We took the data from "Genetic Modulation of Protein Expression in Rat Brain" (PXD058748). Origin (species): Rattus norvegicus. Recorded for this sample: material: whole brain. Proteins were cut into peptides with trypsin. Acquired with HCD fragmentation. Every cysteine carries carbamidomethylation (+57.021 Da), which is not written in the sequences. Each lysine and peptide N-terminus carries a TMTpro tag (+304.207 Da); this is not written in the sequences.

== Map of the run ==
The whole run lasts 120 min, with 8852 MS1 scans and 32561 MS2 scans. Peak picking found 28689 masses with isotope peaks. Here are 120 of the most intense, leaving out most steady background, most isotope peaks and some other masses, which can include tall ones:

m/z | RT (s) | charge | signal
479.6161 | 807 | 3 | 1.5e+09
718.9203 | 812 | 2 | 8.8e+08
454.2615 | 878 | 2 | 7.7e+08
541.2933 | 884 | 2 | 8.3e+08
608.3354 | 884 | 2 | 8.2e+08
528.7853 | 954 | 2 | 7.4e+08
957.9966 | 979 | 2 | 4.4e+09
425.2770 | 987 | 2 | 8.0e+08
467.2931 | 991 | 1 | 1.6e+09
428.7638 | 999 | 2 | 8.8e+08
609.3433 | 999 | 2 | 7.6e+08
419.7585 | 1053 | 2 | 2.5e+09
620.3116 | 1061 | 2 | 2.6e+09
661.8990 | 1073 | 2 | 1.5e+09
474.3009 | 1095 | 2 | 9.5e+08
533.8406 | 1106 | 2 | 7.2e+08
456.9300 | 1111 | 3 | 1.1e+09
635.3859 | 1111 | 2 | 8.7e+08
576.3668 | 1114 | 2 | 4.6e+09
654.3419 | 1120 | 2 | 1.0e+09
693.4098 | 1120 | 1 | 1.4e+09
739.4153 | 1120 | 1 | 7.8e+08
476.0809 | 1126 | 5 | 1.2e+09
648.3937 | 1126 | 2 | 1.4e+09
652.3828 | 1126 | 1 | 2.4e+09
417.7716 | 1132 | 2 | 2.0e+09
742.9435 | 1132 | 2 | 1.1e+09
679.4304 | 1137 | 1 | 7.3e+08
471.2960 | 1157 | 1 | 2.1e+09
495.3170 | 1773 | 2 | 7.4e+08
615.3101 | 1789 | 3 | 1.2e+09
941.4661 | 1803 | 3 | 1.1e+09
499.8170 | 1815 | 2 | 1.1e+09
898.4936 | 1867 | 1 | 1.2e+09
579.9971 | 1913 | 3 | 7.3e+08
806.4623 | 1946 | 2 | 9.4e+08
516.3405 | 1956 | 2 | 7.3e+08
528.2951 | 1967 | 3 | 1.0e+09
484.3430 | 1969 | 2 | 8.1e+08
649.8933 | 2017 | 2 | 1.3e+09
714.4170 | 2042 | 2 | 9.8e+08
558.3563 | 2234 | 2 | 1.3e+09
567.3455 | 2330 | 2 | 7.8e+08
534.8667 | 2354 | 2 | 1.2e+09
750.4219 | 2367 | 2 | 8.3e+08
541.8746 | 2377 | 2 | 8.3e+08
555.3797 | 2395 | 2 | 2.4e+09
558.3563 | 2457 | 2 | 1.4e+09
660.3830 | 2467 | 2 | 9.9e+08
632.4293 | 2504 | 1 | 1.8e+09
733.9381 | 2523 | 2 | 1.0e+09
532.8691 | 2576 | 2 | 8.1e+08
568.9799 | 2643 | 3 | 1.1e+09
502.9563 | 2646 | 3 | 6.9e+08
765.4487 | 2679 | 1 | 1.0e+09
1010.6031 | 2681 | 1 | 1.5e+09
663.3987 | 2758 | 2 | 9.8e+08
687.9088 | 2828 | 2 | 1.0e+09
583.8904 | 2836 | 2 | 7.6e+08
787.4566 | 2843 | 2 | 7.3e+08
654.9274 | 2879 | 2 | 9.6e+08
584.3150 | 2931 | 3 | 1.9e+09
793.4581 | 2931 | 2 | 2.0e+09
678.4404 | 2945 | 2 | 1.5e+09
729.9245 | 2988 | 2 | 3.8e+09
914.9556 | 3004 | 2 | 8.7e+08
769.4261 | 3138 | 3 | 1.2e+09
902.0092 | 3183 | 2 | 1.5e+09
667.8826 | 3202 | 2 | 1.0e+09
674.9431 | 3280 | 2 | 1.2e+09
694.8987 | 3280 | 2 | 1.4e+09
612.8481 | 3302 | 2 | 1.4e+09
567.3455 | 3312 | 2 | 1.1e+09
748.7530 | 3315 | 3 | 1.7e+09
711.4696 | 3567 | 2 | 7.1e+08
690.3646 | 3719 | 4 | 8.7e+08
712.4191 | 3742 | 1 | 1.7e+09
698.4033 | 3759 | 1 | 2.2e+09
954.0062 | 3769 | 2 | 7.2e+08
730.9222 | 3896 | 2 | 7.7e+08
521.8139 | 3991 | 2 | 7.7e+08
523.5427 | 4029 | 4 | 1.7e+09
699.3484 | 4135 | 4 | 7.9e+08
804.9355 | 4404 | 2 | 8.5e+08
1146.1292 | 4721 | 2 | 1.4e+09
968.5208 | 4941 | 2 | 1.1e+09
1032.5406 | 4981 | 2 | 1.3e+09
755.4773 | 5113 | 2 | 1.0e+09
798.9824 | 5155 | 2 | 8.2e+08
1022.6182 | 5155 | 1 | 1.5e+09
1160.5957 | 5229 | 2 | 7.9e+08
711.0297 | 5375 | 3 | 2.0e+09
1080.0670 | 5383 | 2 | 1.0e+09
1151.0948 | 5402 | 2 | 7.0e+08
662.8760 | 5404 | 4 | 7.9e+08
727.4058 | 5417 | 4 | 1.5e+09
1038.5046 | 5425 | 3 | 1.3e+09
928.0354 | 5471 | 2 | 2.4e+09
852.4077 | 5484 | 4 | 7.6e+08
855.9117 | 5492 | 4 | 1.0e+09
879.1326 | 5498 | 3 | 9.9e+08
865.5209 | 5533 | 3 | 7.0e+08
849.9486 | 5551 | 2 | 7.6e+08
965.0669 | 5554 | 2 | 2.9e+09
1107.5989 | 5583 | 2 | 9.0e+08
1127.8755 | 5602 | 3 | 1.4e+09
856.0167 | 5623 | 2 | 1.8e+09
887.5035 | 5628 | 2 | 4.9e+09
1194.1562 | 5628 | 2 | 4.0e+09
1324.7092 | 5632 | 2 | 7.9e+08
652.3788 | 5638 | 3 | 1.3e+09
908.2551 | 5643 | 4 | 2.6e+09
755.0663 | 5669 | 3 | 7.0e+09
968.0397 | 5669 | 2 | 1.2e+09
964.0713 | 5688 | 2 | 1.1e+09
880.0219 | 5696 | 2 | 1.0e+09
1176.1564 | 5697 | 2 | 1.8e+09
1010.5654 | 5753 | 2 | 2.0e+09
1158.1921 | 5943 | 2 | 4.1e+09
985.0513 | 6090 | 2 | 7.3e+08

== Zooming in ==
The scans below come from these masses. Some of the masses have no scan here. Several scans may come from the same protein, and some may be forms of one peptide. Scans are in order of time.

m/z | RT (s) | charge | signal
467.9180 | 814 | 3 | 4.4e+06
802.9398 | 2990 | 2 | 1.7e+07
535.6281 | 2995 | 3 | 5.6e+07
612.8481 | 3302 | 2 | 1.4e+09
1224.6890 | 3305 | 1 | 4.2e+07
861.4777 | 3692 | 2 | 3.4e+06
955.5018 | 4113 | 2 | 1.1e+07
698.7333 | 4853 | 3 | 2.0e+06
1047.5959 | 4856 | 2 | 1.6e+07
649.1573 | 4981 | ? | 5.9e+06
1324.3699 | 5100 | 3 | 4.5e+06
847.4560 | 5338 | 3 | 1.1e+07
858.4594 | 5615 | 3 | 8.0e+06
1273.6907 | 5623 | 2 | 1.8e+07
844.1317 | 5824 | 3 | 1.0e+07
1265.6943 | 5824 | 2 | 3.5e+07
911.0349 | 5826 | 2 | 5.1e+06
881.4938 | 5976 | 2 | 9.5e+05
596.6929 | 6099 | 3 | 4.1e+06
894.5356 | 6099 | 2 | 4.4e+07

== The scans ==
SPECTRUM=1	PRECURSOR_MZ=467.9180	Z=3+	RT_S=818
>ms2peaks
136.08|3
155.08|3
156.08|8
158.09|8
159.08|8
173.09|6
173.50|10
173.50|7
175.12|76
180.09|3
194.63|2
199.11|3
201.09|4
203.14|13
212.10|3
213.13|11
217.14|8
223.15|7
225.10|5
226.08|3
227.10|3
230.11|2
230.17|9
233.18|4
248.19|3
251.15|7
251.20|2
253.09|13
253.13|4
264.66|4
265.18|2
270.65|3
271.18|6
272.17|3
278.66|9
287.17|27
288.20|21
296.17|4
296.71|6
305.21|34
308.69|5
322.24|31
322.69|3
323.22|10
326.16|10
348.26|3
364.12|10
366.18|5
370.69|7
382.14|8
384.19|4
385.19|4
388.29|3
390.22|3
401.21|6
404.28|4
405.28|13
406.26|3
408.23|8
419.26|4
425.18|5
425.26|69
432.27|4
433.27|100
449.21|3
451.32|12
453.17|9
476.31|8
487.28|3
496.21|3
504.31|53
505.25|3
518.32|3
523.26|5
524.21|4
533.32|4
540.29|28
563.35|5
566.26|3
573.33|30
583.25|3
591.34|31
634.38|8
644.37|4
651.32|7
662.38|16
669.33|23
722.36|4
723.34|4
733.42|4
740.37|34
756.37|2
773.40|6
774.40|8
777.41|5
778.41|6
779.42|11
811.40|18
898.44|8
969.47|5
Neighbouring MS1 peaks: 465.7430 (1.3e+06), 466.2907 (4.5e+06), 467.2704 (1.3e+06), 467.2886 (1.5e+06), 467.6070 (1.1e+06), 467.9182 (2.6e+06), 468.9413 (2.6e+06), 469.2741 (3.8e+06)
Match: QASAAEDHIR (99%)
Fragment matches: 433.27: b1, 175.12: y1, 425.26: y3, 504.31: b2, 305.21: cleaved tag, 740.37: y6, 591.34: b3, 573.33: b3-18, 540.29: y4, 669.33: y5, 288.20: y2, 811.40: y7, 662.38: b4, 253.09: internal DH, 405.28: a1, 213.13: y3(2+), 364.12: internal EDH-18, 326.16: y5-18(2+), 453.17: internal AEDH, 476.31: a2, 158.09: y1-17, 408.23: y3-17, 634.38: a4, 382.14: internal EDH, 159.08: internal AS, 898.44: y8, 251.15: internal HI, 223.15: internal HI-28, 651.32: y5-18, 370.69: y6(2+), 271.18: y2-17, 173.09: internal AE-28, 225.10: internal DH-28, 523.26: y4-17, 969.47: y9, 563.35: a3, 366.18: internal DHI, 201.09: internal AE, 644.37: b4-18, 733.42: b5, 722.36: y6-18, 723.34: y6-17, 270.65: y4(2+), 487.28: b2-17, 212.10: internal ASA-18, 230.11: internal ASA

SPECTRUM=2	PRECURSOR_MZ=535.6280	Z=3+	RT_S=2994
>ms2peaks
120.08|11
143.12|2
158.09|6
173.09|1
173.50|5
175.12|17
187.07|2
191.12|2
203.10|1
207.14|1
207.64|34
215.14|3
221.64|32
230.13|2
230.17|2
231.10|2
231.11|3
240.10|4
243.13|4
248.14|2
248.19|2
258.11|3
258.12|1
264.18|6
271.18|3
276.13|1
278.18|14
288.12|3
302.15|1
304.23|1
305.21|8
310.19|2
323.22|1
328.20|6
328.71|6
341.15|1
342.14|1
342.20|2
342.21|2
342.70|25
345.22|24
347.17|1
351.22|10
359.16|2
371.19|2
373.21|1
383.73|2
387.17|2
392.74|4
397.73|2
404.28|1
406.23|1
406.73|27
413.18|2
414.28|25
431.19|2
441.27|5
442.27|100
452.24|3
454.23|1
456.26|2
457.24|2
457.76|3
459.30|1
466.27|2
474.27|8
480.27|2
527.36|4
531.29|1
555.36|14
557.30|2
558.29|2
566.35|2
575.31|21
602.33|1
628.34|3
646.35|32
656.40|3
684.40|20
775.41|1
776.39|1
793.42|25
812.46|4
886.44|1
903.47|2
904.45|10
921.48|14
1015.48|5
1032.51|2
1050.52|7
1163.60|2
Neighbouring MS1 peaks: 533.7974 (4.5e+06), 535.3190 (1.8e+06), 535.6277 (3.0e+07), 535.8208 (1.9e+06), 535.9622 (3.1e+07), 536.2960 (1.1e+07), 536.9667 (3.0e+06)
Match: HLEQFATEGLR (99%)
Fragment matches: 442.27: b1, 221.64: b1(2+), 646.35: y6, 406.73: b4(2+), 342.70: b3(2+), 793.42: y7, 414.28: a1, 345.22: y3, 575.31: y5, 684.40: b3, 175.12: y1, 555.36: b2, 278.18: b2(2+), 921.48: y8, 120.08: imm F, 904.45: y8-17, 474.27: y4, 305.21: cleaved tag, 1050.52: y9, 328.20: y3-17, 158.09: y1-17, 812.46: b4, 527.36: a2, 240.10: internal EQ-18, 243.13: internal LE, 215.14: internal LE-28, 288.12: internal TEG, 452.24: y8-18(2+), 271.18: y2-17, 628.34: y6-18, 656.40: a3, 258.11: internal EQ, 1163.60: y10, 480.27: b5(2+), 558.29: y5-17, 456.26: y4-18, 371.19: internal LEQ, 457.24: y4-17, 1032.51: y9-18, 903.47: y8-18, 397.73: b4-18(2+), 557.30: y5-18, 231.10: internal TE, 248.14: internal QF-28, 359.16: internal ATEG, 187.07: internal EG, 347.17: internal QFA, 173.09: internal AT, 276.13: internal QF, 775.41: y7-18, 203.10: internal TE-28, 776.39: y7-17

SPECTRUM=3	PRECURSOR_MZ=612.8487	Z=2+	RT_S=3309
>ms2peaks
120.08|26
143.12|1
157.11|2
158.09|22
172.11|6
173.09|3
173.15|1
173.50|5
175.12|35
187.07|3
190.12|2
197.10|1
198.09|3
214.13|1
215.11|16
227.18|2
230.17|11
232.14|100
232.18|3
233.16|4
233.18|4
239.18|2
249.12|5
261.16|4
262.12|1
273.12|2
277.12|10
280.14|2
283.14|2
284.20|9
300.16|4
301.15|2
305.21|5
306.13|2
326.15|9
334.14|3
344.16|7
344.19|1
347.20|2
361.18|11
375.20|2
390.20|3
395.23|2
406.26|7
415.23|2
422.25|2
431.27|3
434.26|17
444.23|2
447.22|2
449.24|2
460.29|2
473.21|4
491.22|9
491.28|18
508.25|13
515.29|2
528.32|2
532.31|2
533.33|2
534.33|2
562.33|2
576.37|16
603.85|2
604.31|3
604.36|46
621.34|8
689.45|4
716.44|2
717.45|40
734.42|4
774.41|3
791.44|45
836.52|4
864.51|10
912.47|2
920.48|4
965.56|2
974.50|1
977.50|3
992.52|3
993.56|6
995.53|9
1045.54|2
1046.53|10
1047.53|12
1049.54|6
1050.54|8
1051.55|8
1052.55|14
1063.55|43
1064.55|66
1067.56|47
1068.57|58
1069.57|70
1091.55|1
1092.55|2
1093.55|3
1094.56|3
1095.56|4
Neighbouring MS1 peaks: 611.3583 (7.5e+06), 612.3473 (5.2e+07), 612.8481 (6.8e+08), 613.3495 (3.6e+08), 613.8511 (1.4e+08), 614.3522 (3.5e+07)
Match: EGLLFEGR (99%)
Fragment matches: 232.14: y2, 604.36: b3, 791.44: y7, 717.45: b4, 175.12: y1, 120.08: imm F, 158.09: y1-17, 491.28: b2, 434.26: b1, 215.11: y2-17, 576.37: a3, 508.25: y4, 361.18: y3, 864.51: b5, 277.12: internal FE, 284.20: internal GLL, 491.22: y4-17, 621.34: y5, 344.16: y3-17, 406.26: a1, 993.56: b6, 305.21: cleaved tag, 249.12: internal FE-28, 689.45: a4, 233.16: internal LF-28, 261.16: internal LF, 734.42: y6, 836.52: a5, 431.27: internal GLLF, 604.31: y5-17, 334.14: internal FEG, 187.07: internal EG, 774.41: y7-17, 390.20: internal LFE, 157.11: y1-18, 965.56: a6, 603.85: prec-18(2+), 447.22: internal LFEG, 227.18: internal LL, 214.13: y2-18

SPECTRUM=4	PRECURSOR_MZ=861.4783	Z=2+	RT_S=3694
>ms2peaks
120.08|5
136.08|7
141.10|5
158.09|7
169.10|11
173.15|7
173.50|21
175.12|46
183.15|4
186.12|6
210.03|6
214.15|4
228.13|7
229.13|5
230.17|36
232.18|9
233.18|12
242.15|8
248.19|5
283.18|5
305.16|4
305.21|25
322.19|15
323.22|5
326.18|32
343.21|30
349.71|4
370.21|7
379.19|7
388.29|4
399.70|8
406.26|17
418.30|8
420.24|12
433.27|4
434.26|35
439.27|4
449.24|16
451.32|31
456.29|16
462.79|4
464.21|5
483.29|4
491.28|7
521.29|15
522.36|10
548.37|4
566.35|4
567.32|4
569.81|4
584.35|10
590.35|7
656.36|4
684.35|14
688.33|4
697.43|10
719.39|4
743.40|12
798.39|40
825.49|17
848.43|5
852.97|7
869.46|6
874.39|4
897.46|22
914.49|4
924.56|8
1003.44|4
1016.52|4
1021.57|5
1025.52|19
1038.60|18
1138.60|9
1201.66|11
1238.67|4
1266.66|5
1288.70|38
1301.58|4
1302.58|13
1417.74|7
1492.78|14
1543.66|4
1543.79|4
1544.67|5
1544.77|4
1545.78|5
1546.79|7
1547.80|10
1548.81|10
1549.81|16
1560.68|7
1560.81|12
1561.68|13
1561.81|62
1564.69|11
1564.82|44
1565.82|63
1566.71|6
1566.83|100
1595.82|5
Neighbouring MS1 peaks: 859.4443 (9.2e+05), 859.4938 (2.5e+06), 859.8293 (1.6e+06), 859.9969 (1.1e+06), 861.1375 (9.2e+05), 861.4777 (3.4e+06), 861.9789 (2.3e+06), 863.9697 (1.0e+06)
Match: ESYNVQLQLPAR (99%)
Fragment matches: 175.12: y1, 798.39: b4, 1288.70: y11, 434.26: b1, 326.18: y3-17, 343.21: y3, 305.21: cleaved tag, 897.46: b5, 1025.52: b6, 1038.60: y9, 406.26: a1, 825.49: y7, 456.29: y4, 521.29: b2, 684.35: b3, 1201.66: y10, 697.43: y6, 584.35: y5, 1138.60: b7, 924.56: y8, 136.08: imm Y, 852.97: prec-17(2+), 370.21: internal QLQ, 158.09: y1-17, 869.46: a5, 1021.57: y9-17, 464.21: internal SYNV, 229.13: y2-17, 1266.66: b8, 656.36: a3, 1238.67: a8, 439.27: y4-17, 567.32: y5-17, 483.29: internal QLQL

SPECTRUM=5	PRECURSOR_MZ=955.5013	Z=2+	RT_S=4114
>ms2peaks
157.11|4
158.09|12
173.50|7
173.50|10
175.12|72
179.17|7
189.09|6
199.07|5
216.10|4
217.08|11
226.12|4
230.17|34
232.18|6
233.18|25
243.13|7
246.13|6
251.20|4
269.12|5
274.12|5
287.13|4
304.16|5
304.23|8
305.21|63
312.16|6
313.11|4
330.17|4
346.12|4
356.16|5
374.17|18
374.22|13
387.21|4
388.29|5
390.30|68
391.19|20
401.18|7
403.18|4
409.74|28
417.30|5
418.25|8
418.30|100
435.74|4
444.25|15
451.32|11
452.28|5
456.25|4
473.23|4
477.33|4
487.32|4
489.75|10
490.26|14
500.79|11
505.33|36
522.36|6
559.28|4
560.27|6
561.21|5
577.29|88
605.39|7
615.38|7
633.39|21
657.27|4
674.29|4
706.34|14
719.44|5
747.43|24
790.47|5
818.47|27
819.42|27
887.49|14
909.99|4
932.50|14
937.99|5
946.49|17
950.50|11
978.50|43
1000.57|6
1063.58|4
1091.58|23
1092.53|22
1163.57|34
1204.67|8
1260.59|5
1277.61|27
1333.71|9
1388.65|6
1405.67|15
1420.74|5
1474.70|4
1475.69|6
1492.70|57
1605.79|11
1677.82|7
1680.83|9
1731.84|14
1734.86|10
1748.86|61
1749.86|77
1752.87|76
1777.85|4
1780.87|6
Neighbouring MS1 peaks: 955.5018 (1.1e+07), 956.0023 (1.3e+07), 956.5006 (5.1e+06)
Match: LSQNACILESVSER (99%)
Fragment matches: 418.30: b1, 577.29: y5, 175.12: y1, 390.30: a1, 305.21: cleaved tag, 1492.70: y13, 978.50: b6, 505.33: b2, 1163.57: y10, 1277.61: y11, 818.47: b5, 819.42: y7, 747.43: b4, 1091.58: b7, 1092.53: y9, 633.39: b3, 391.19: y3, 374.17: y3-17, 946.49: prec-18(2+), 1405.67: y12, 490.26: y4, 932.50: y8, 706.34: y6, 158.09: y1-17, 217.08: internal ES, 950.50: a6, 1333.71: b9, 1204.67: b8, 243.13: internal LE, 605.39: a3, 401.18: internal SQNA, 615.38: b3-18, 246.13: internal CI-28, 312.16: internal LES-18, 189.09: internal ES-28, 1388.65: y12-17, 1475.69: y13-18 iso1, 560.27: y5-17, 199.07: internal ES-18, 1260.59: y11-17, 304.16: y2, 274.12: internal CI, 790.47: a5, 719.44: a4, 1420.74: b10, 403.18: internal ESVS, 1063.58: a7, 487.32: b2-18, 346.12: internal NAC, 559.28: y5-18, 157.11: y1-18, 216.10: internal SQ, 387.21: internal CIL, 287.13: y2-17, 330.17: internal LES, 473.23: y4-17, 1474.70: y13-18, 477.33: a2

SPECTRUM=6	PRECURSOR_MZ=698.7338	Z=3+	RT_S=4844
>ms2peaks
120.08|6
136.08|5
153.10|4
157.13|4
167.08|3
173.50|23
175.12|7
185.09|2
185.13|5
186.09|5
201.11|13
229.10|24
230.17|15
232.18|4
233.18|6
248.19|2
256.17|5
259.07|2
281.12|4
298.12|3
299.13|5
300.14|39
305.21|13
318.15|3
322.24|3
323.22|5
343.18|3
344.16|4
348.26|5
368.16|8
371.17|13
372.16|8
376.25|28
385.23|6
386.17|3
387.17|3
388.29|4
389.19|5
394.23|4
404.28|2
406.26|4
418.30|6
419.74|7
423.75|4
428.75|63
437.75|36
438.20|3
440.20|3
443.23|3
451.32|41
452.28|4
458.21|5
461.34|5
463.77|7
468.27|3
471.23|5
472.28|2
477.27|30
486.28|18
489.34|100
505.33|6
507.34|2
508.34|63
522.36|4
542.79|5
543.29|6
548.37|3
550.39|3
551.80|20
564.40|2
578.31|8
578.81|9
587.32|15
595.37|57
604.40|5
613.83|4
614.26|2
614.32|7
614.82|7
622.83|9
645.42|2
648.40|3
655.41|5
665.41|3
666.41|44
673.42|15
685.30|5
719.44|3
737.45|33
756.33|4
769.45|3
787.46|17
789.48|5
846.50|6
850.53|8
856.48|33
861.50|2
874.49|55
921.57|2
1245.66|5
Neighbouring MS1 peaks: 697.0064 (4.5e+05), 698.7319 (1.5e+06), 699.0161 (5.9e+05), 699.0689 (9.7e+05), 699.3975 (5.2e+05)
Match: ALPSNSPMAALAASGK (99%)
Fragment matches: 489.34: b2, 508.34: y2, 595.37: y3, 874.49: b6, 666.41: y4, 451.32: y1, 300.14: internal PMA, 737.45: y5, 856.48: b6-18, 376.25: b1, 229.10: internal PM, 787.46: b5, 673.42: b4, 201.11: internal PM-28, 305.21: cleaved tag, 371.17: internal PMAA, 850.53: y6, 846.50: a6, 461.34: a2, 185.13: internal AL, 655.41: b4-18, 348.26: a1, 299.13: internal PSN, 256.17: internal AAL, 157.13: internal AL-28, 452.28: y7-18(2+), 281.12: internal PSN-18, 387.17: internal SPMA, 719.44: y5-18, 769.45: b5-18, 167.08: internal PS-18, 386.17: internal PSNS, 648.40: y4-18, 614.26: internal PSNSPM, 645.42: a4, 921.57: y7, 185.09: internal PS

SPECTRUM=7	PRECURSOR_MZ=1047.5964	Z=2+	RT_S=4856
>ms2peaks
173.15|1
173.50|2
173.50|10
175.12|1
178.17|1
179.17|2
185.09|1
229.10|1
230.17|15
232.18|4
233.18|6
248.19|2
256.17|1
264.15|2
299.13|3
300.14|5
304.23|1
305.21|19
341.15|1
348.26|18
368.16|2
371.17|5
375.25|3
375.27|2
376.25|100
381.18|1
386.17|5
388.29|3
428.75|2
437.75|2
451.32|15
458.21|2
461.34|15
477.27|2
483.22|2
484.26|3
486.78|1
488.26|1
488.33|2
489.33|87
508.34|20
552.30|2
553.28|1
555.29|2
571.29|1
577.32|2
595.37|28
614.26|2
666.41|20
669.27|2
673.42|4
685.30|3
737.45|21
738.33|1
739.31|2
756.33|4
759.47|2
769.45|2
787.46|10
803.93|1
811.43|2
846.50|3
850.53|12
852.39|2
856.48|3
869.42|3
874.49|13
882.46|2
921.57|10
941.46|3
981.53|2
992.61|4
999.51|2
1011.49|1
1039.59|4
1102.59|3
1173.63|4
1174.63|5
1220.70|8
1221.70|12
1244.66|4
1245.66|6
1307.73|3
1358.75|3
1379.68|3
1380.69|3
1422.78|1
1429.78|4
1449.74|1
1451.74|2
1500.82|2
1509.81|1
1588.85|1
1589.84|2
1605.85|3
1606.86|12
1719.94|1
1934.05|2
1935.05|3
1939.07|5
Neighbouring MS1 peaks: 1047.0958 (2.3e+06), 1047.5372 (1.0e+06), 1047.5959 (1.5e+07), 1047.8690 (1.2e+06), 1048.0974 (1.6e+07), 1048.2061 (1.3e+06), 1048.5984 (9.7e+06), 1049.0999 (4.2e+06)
Same neutral mass as scan 6, in a different charge state and at about the same time. The peaks in common include that scan's b6, y1, y2, y3, y4, y5, y6 and y7.
Match: ALPSNSPMAALAASGK (99%)
Fragment matches: 376.25: b1, 489.33: b2, 595.37: y3, 737.45: y5, 666.41: y4, 508.34: y2, 305.21: cleaved tag, 348.26: a1, 461.34: a2, 451.32: y1, 874.49: b6, 1221.70: y10 iso1, 850.53: y6, 787.46: b5, 921.57: y7, 1220.70: y10, 386.17: internal PSNS, 371.17: internal PMAA, 1174.63: b9 iso1, 300.14: internal PMA, 673.42: b4, 992.61: y8, 1173.63: b9, 1244.66: b10, 299.13: internal PSN, 1605.85: y14, 1102.59: b8, 484.26: internal PMAAL, 846.50: a6, 1307.73: y11, 856.48: b6-18, 614.26: internal PSNSPM, 555.29: internal PMAALA, 759.47: a5, 483.22: internal PSNSP, 769.45: b5-18, 185.09: internal PS, 256.17: internal AAL, 229.10: internal PM

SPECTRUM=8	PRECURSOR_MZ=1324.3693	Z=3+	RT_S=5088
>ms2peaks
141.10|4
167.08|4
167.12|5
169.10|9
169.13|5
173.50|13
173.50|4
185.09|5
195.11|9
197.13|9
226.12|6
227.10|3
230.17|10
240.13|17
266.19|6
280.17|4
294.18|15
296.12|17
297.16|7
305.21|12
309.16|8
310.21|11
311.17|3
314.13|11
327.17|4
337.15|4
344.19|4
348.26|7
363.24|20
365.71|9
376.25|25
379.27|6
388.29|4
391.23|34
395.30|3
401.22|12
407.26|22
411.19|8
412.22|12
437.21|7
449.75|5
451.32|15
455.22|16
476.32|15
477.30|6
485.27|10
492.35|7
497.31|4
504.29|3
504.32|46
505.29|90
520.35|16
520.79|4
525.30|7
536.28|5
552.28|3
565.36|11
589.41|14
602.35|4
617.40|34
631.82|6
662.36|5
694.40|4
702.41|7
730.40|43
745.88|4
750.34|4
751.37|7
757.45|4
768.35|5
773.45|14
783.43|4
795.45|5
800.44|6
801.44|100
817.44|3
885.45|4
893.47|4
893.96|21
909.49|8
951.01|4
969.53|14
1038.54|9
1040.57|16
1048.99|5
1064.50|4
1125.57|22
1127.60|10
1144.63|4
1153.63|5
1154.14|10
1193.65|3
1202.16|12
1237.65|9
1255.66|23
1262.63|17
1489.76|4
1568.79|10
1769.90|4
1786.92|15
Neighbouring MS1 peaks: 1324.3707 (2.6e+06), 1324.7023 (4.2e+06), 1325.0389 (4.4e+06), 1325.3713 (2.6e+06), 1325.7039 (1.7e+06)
Match: AEPQAPAASQPSEPPPVLIPSINIHSENTENK (99%)
Fragment matches: 801.44: b5, 505.29: b2, 504.32: internal PPPVL, 730.40: b4, 391.23: internal PPPV, 617.40: internal PPPVLI, 376.25: b1, 1255.66: b10, 1125.57: y7, 407.26: internal PPVL, 893.96: y13(2+), 240.13: internal APA, 1262.63: y8, 296.12: internal PSE-18, 520.35: internal PPVLI, 1040.57: b8, 455.22: internal PAASQ, 451.32: y1, 294.18: internal PPV, 1786.92: y13, 969.53: b7, 773.45: a5, 1202.16: y19(2+), 305.21: cleaved tag, 412.22: internal PSIN, 310.21: internal PVL, 314.13: internal PSE, 565.36: y2, 1127.60: b9, 1568.79: b13, 1154.14: y18(2+) iso1, 1237.65: b10-18, 1038.54: y6, 169.10: internal AP, 195.11: internal PP, 197.13: internal PV, 909.49: y5, 411.19: internal PSEP, 348.26: a1, 297.16: internal PQA, 525.30: internal PSINI, 702.41: a4, 631.82: y8(2+), 477.30: a2, 226.12: internal PQ, 169.13: internal PV-28, 185.09: internal PS, 662.36: internal PSINIH, 795.45: y4, 167.12: internal PP-28, 536.28: internal PQAPAA, 1153.63: y18(2+), 694.40: y3, 327.17: internal PAAS, 167.08: internal PS-18, 1769.90: y13-17, 1144.63: y18-18(2+), 1489.76: y10, 141.10: internal AP-28, 602.35: b3, 783.43: b5-18, 885.45: y13-17(2+), 227.10: internal EP, 1193.65: y19-17(2+), 552.28: internal PAASQP, 311.17: internal APAA

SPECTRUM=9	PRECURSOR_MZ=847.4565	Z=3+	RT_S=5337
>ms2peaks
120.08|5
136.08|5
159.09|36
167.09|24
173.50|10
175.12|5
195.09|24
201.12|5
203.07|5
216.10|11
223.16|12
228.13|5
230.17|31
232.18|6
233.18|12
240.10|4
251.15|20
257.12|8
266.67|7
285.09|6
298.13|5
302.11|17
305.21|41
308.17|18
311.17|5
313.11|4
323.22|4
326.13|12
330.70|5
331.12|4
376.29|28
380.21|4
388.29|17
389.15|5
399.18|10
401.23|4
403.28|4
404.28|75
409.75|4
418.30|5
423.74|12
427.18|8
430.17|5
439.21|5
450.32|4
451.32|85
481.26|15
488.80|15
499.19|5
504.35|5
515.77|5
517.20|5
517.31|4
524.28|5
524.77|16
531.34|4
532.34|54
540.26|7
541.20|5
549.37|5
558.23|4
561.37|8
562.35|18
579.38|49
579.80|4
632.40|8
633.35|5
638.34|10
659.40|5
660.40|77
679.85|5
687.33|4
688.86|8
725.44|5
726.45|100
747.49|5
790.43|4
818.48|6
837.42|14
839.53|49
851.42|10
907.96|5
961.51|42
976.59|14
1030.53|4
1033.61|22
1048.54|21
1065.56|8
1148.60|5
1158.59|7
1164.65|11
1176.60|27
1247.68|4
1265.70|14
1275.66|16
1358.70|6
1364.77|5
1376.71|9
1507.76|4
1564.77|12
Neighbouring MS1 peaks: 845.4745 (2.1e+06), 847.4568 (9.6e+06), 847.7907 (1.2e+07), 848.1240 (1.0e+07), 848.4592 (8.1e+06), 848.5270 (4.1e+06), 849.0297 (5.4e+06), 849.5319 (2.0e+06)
Match: VQQWDSQVTMGHLFQK (99%)
Fragment matches: 726.45: y3, 451.32: y1, 660.40: b3, 404.28: b1, 532.34: b2, 579.38: y2, 839.53: y4, 961.51: b5, 305.21: cleaved tag, 159.09: imm W, 376.29: a1, 1176.60: b7, 195.09: internal GH, 167.09: internal GH-28, 1033.61: y6, 1048.54: b6, 251.15: internal HL, 562.35: y2-17, 308.17: internal GHL, 302.11: internal WD, 1275.66: b8, 488.80: y5(2+), 1265.70: y8, 976.59: y5, 326.13: internal MGH, 1564.77: b11, 223.16: internal HL-28, 216.10: internal SQ, 1164.65: y7, 851.42: b12(2+), 1376.71: b9, 632.40: a3, 427.18: internal TMGH, 561.37: y2-18, 257.12: internal QQ, 1158.59: b7-18, 1358.70: b9-18, 201.12: internal VT, 1148.60: a7, 389.15: internal WDS, 1364.77: y9, 430.17: internal QWD, 120.08: imm F, 517.20: internal QWDS, 228.13: internal QV, 203.07: internal DS, 907.96: b13(2+), 633.35: y8(2+), 439.21: internal MGHL, 504.35: a2, 1030.53: b6-18, 517.31: y6(2+), 790.43: y11(2+), 313.11: internal DSQ-18, 1247.68: a8, 331.12: internal DSQ, 1507.76: b10, 558.23: internal QQWD

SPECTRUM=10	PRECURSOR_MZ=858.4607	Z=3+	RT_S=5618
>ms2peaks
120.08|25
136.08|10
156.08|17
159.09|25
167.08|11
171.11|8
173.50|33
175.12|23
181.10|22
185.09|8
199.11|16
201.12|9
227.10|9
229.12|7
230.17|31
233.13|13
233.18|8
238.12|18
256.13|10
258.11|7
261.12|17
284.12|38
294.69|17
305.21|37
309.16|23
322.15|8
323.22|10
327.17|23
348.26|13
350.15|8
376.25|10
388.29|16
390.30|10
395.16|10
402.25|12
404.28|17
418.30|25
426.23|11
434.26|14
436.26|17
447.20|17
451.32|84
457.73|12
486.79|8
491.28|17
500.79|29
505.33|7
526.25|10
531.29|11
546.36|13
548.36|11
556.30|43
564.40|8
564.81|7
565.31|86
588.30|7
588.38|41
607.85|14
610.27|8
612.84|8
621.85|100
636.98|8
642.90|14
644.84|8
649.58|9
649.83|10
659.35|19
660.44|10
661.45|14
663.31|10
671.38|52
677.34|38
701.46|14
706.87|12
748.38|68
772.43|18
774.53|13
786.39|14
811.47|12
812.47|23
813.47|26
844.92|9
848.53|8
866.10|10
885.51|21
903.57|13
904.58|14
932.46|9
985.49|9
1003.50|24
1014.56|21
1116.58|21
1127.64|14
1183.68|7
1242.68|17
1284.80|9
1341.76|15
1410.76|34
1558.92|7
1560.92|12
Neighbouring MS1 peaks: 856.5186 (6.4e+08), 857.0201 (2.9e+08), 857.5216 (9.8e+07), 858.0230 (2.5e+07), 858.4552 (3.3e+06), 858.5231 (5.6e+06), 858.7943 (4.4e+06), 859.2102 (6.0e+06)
Match: ADGEAPSALPYWYFLHK (99%)
Fragment matches: 451.32: y1, 748.38: b5, 588.38: y2, 677.34: b4, 305.21: cleaved tag, 120.08: imm F, 159.09: imm W, 1003.50: b8, 327.17: internal APSA, 1116.58: b9, 238.12: internal APS-18, 491.28: b2, 447.20: internal PYW, 294.69: y2(2+), 701.46: y3, 348.26: a1, 136.08: imm Y, 376.25: b1, 256.13: internal APS, 932.46: b7, 985.49: b8-18, 848.53: y4, 610.27: internal PYWY, 258.11: internal GEA

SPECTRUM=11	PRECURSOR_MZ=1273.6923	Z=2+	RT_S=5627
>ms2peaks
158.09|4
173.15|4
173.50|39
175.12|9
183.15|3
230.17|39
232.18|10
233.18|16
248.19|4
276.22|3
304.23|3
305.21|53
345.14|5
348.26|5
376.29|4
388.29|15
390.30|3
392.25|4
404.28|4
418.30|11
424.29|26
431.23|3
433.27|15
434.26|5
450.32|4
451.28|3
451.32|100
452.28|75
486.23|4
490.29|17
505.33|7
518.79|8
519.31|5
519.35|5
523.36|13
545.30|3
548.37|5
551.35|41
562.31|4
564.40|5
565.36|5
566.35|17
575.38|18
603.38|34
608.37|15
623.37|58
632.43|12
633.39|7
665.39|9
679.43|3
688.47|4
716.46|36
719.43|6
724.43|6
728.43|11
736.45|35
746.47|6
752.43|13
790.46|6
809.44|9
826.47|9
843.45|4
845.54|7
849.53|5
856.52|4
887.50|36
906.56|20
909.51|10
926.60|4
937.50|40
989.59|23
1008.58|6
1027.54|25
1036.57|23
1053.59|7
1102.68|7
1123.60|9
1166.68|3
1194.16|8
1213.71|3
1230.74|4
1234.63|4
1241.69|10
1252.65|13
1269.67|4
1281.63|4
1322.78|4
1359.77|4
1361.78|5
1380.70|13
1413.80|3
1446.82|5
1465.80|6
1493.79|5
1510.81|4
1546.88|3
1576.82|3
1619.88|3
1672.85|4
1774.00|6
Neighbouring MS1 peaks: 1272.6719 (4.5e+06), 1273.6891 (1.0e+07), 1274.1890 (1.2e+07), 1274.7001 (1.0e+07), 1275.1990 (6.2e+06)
Match: FVGGSGQVSEQIM(ox)GLLGDK (99%)
Fragment matches: 451.32: y1, 452.28: b1, 623.37: y3, 305.21: cleaved tag, 551.35: b2, 937.50: b7, 736.45: y4, 424.29: a1, 1036.57: b8, 989.59: y7-64, 906.56: y6, 566.35: y2, 608.37: b3, 523.36: a2, 752.43: b5, 1252.65: b10, 1380.70: b11, 909.51: a7, 1241.69: prec-64(2+), 809.44: b6, 665.39: b4, 1123.60: b9, 1102.68: y8-64, 1053.59: y7, 1008.58: a8, 719.43: y4-17, 724.43: a5, 1465.80: a12, 1493.79: b12, 849.53: y5, 345.14: internal SEQ, 1446.82: y11-64, 1234.63: b10-18, 1510.81: y11, 1230.74: y9-64, 1359.77: y10-64, 1576.82: b13-64, 1166.68: y8, 431.23: internal IM(ox)GL

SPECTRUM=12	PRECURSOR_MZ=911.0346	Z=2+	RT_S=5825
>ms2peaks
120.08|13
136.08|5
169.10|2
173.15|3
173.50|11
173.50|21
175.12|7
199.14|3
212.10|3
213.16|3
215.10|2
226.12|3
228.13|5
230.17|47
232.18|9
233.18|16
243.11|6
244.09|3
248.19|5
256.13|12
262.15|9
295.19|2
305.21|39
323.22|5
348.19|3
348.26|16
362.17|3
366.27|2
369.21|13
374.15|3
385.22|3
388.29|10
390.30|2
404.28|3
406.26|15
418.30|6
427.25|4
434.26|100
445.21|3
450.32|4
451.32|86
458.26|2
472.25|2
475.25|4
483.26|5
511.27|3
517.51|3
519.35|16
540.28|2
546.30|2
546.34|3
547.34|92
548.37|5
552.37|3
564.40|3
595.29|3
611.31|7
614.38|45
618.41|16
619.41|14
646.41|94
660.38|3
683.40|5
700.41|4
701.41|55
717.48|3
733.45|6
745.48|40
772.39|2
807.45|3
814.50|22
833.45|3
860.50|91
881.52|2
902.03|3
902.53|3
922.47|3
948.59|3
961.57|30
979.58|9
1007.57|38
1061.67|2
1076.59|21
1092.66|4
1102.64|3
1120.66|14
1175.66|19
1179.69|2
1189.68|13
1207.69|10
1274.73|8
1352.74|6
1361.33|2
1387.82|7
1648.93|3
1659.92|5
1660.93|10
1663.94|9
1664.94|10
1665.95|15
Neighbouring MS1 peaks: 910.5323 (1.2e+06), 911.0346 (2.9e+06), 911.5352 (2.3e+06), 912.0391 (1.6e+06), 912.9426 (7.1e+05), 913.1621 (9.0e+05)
Match: ELVVDFLSYK (99%)
Fragment matches: 434.26: b1, 646.41: b3, 547.34: b2, 860.50: b5, 451.32: y1, 701.41: y3, 614.38: y2, 745.48: b4, 305.21: cleaved tag, 1007.57: b6, 961.57: y5, 814.50: y4, 1076.59: y6, 1175.66: y7, 519.35: a2, 618.41: a3, 406.26: a1, 1120.66: b7, 120.08: imm F, 1189.68: b8-18, 1207.69: b8, 979.58: a6, 1274.73: y8, 1387.82: y9, 1352.74: b9-18, 136.08: imm Y, 683.40: y3-18, 1092.66: a7, 475.25: internal VDFL, 427.25: internal LVVD, 362.17: internal VDF, 902.53: prec-18(2+) iso1, 213.16: internal LV, 717.48: a4, 199.14: internal VV, 902.03: prec-18(2+), 348.19: internal FLS, 1102.64: b7-18, 1179.69: a8, 215.10: internal VD

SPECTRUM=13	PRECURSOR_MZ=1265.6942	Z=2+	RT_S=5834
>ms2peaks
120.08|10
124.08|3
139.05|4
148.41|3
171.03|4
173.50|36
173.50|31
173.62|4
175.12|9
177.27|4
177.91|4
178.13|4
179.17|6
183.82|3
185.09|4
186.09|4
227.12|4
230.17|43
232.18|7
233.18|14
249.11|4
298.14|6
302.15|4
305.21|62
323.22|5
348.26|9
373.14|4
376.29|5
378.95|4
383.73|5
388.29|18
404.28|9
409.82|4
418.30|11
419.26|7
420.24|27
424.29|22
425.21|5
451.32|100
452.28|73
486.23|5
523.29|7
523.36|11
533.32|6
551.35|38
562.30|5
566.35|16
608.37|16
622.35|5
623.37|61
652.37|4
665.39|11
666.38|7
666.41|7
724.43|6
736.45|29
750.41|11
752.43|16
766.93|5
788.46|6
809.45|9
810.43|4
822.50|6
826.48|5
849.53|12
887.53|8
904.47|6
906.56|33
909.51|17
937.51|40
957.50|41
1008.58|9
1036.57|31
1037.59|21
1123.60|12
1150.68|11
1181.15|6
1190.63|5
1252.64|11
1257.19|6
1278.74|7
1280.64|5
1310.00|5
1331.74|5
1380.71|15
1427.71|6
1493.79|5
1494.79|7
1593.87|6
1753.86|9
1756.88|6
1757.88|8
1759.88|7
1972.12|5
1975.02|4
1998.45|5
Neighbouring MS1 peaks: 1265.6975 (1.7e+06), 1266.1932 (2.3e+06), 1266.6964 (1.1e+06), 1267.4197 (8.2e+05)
Against scan 11, this peptide measures about 16.00 Da lighter. Shared peaks include that scan's b11, b12, y1, y2, y3, y4, y5 and y6. Moved by the same mass: that scan's y7 to 1037.59, y8 to 1150.68.
Match: FVGGSGQVSEQIMGLLGDK (99%)
Fragment matches: 451.32: y1, 452.28: b1, 305.21: cleaved tag, 623.37: y3, 937.51: b7, 551.35: b2, 906.56: y6, 1036.57: b8, 736.45: y4, 424.29: a1, 1037.59: y7, 909.51: a7, 608.37: b3, 566.35: y2, 752.43: b5, 1380.71: b11, 849.53: y5, 1123.60: b9, 1252.64: b10, 523.36: a2, 1150.68: y8, 665.39: b4, 120.08: imm F, 809.45: b6, 1008.58: a8, 1278.74: y9, 1494.79: b12 iso1, 1257.19: prec-17(2+), 724.43: a5, 1593.87: y12, 1493.79: b12, 302.15: internal IMG, 186.09: internal GQ

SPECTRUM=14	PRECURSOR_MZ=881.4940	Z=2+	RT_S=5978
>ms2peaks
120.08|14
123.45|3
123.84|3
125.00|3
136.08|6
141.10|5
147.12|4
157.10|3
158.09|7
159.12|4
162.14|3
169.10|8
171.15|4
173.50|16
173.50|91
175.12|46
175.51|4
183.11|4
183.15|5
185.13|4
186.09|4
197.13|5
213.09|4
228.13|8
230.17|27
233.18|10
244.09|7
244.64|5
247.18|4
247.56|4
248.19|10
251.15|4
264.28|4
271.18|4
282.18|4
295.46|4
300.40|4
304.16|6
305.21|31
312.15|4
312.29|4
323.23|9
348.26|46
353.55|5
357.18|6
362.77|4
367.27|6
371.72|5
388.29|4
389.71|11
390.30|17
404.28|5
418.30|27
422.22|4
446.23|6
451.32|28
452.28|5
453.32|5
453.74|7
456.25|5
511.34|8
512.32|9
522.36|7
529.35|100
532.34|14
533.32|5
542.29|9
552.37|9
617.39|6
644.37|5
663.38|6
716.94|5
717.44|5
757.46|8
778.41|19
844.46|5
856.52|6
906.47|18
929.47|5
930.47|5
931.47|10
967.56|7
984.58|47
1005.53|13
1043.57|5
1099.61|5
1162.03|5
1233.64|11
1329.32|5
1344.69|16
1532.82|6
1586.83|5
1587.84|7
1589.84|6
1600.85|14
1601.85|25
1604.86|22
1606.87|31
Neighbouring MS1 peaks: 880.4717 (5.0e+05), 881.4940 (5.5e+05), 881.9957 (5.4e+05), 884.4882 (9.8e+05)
Match: LNMDQVLDQILR (99%)
Fragment matches: 529.35: y4, 984.58: y8, 175.12: y1, 305.21: cleaved tag, 418.30: b1, 778.41: b4, 906.47: b5, 390.30: a1, 1344.69: y11, 532.34: b2, 1005.53: b6, 1233.64: b8, 512.32: y4-17, 757.46: y6, 511.34: y4-18, 967.56: y8-17, 158.09: y1-17, 663.38: b3, 856.52: y7, 357.18: internal LDQ, 644.37: y5, 1099.61: y9, 456.25: internal DQVL, 271.18: y2-17

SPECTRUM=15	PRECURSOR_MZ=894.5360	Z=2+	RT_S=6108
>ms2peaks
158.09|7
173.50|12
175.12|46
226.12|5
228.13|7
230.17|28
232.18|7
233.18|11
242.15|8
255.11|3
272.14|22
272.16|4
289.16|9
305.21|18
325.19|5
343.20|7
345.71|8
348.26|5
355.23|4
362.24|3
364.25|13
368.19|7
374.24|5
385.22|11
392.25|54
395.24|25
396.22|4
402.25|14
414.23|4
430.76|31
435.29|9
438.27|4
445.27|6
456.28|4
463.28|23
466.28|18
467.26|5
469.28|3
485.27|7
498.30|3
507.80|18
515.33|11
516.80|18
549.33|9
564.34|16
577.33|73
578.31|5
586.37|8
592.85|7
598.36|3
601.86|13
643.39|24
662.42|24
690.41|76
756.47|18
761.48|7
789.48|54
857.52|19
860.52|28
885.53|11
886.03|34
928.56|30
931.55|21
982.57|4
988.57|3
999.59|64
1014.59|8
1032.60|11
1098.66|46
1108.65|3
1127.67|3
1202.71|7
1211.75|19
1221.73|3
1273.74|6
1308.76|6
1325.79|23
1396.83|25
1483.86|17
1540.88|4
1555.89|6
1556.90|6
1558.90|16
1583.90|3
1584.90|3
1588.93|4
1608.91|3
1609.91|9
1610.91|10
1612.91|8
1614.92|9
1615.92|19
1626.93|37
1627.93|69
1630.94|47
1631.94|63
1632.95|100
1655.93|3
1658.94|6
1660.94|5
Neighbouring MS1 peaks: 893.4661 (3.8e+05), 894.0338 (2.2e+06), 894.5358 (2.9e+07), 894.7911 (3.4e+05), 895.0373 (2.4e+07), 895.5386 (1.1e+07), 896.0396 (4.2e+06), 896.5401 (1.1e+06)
Match: SANLVAATLGAILNR (99%)
Fragment matches: 690.41: b4, 577.33: b3, 999.59: y10, 392.25: b1, 789.48: b5, 175.12: y1, 1098.66: y11, 886.03: prec-17(2+), 928.56: y9, 860.52: b6, 1396.83: y14, 662.42: a4, 643.39: y6, 463.28: b2, 1325.79: y13, 272.14: y2-17, 931.55: b7, 1211.75: y12, 857.52: y8, 756.47: y7, 305.21: cleaved tag, 402.25: y3, 364.25: a1, 385.22: y3-17, 515.33: y4, 1032.60: b8, 885.53: prec-18(2+), 435.29: a2, 549.33: a3, 289.16: y2, 1014.59: b8-18, 586.37: y5, 242.15: internal VAA, 761.48: a5, 158.09: y1-17, 343.20: internal VAAT, 1202.71: b10, 228.13: internal NL, 1273.74: b11, 1308.76: y13-17, 445.27: b2-18, 355.23: internal LVAA, 272.16: internal TLG, 982.57: y10-17, 1127.67: b9-18, 498.30: y4-17

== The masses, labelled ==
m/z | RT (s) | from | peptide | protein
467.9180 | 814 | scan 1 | QASAAEDHIR | Lmnb2
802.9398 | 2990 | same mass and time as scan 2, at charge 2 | HLEQFATEGLR | Atp8a1
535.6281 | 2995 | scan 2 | HLEQFATEGLR | Atp8a1
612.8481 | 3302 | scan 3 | EGLLFEGR | Hk1
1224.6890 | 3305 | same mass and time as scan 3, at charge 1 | EGLLFEGR | Hk1
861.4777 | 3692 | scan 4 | ESYNVQLQLPAR | Nid2
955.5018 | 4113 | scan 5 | LSQNACILESVSER | Slk
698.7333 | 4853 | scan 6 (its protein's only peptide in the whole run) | ALPSNSPMAALAASGK | Vapb (rests on one peptide)
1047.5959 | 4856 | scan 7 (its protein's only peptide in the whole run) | ALPSNSPMAALAASGK | Vapb (rests on one peptide)
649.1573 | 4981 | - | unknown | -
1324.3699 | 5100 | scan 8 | AEPQAPAASQPSEPPPVLIPSINIHSENTENK | a variant or close relative of Slk
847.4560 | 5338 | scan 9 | VQQWDSQVTMGHLFQK | Abr
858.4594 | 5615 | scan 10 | ADGEAPSALPYWYFLHK | Eef1d (or a close relative)
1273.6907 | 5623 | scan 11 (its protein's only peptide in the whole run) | FVGGSGQVSEQIM(ox)GLLGDK | Maoa (rests on one peptide)
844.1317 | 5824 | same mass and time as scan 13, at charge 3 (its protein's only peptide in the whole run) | FVGGSGQVSEQIMGLLGDK | Maoa (rests on one peptide)
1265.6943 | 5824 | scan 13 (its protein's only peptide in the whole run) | FVGGSGQVSEQIMGLLGDK | Maoa (rests on one peptide)
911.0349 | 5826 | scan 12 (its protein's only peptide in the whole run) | ELVVDFLSYK | Bcl2l1 (rests on one peptide)
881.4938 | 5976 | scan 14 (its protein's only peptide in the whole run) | LNMDQVLDQILR | Fbxo38 (rests on one peptide)
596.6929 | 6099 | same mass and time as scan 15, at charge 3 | SANLVAATLGAILNR | Hk1
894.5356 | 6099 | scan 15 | SANLVAATLGAILNR | Hk1

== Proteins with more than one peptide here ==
- Scans 3 and 15: 2 peptides of Hexokinase-1 (Hk1, P05708). These scans cover residues 316-323 and 382-396 of its 918 residues.
- Scans 5 and 8: 2 peptides of STE20-like serine/threonine-protein kinase (Slk, O08815) or of its close relatives.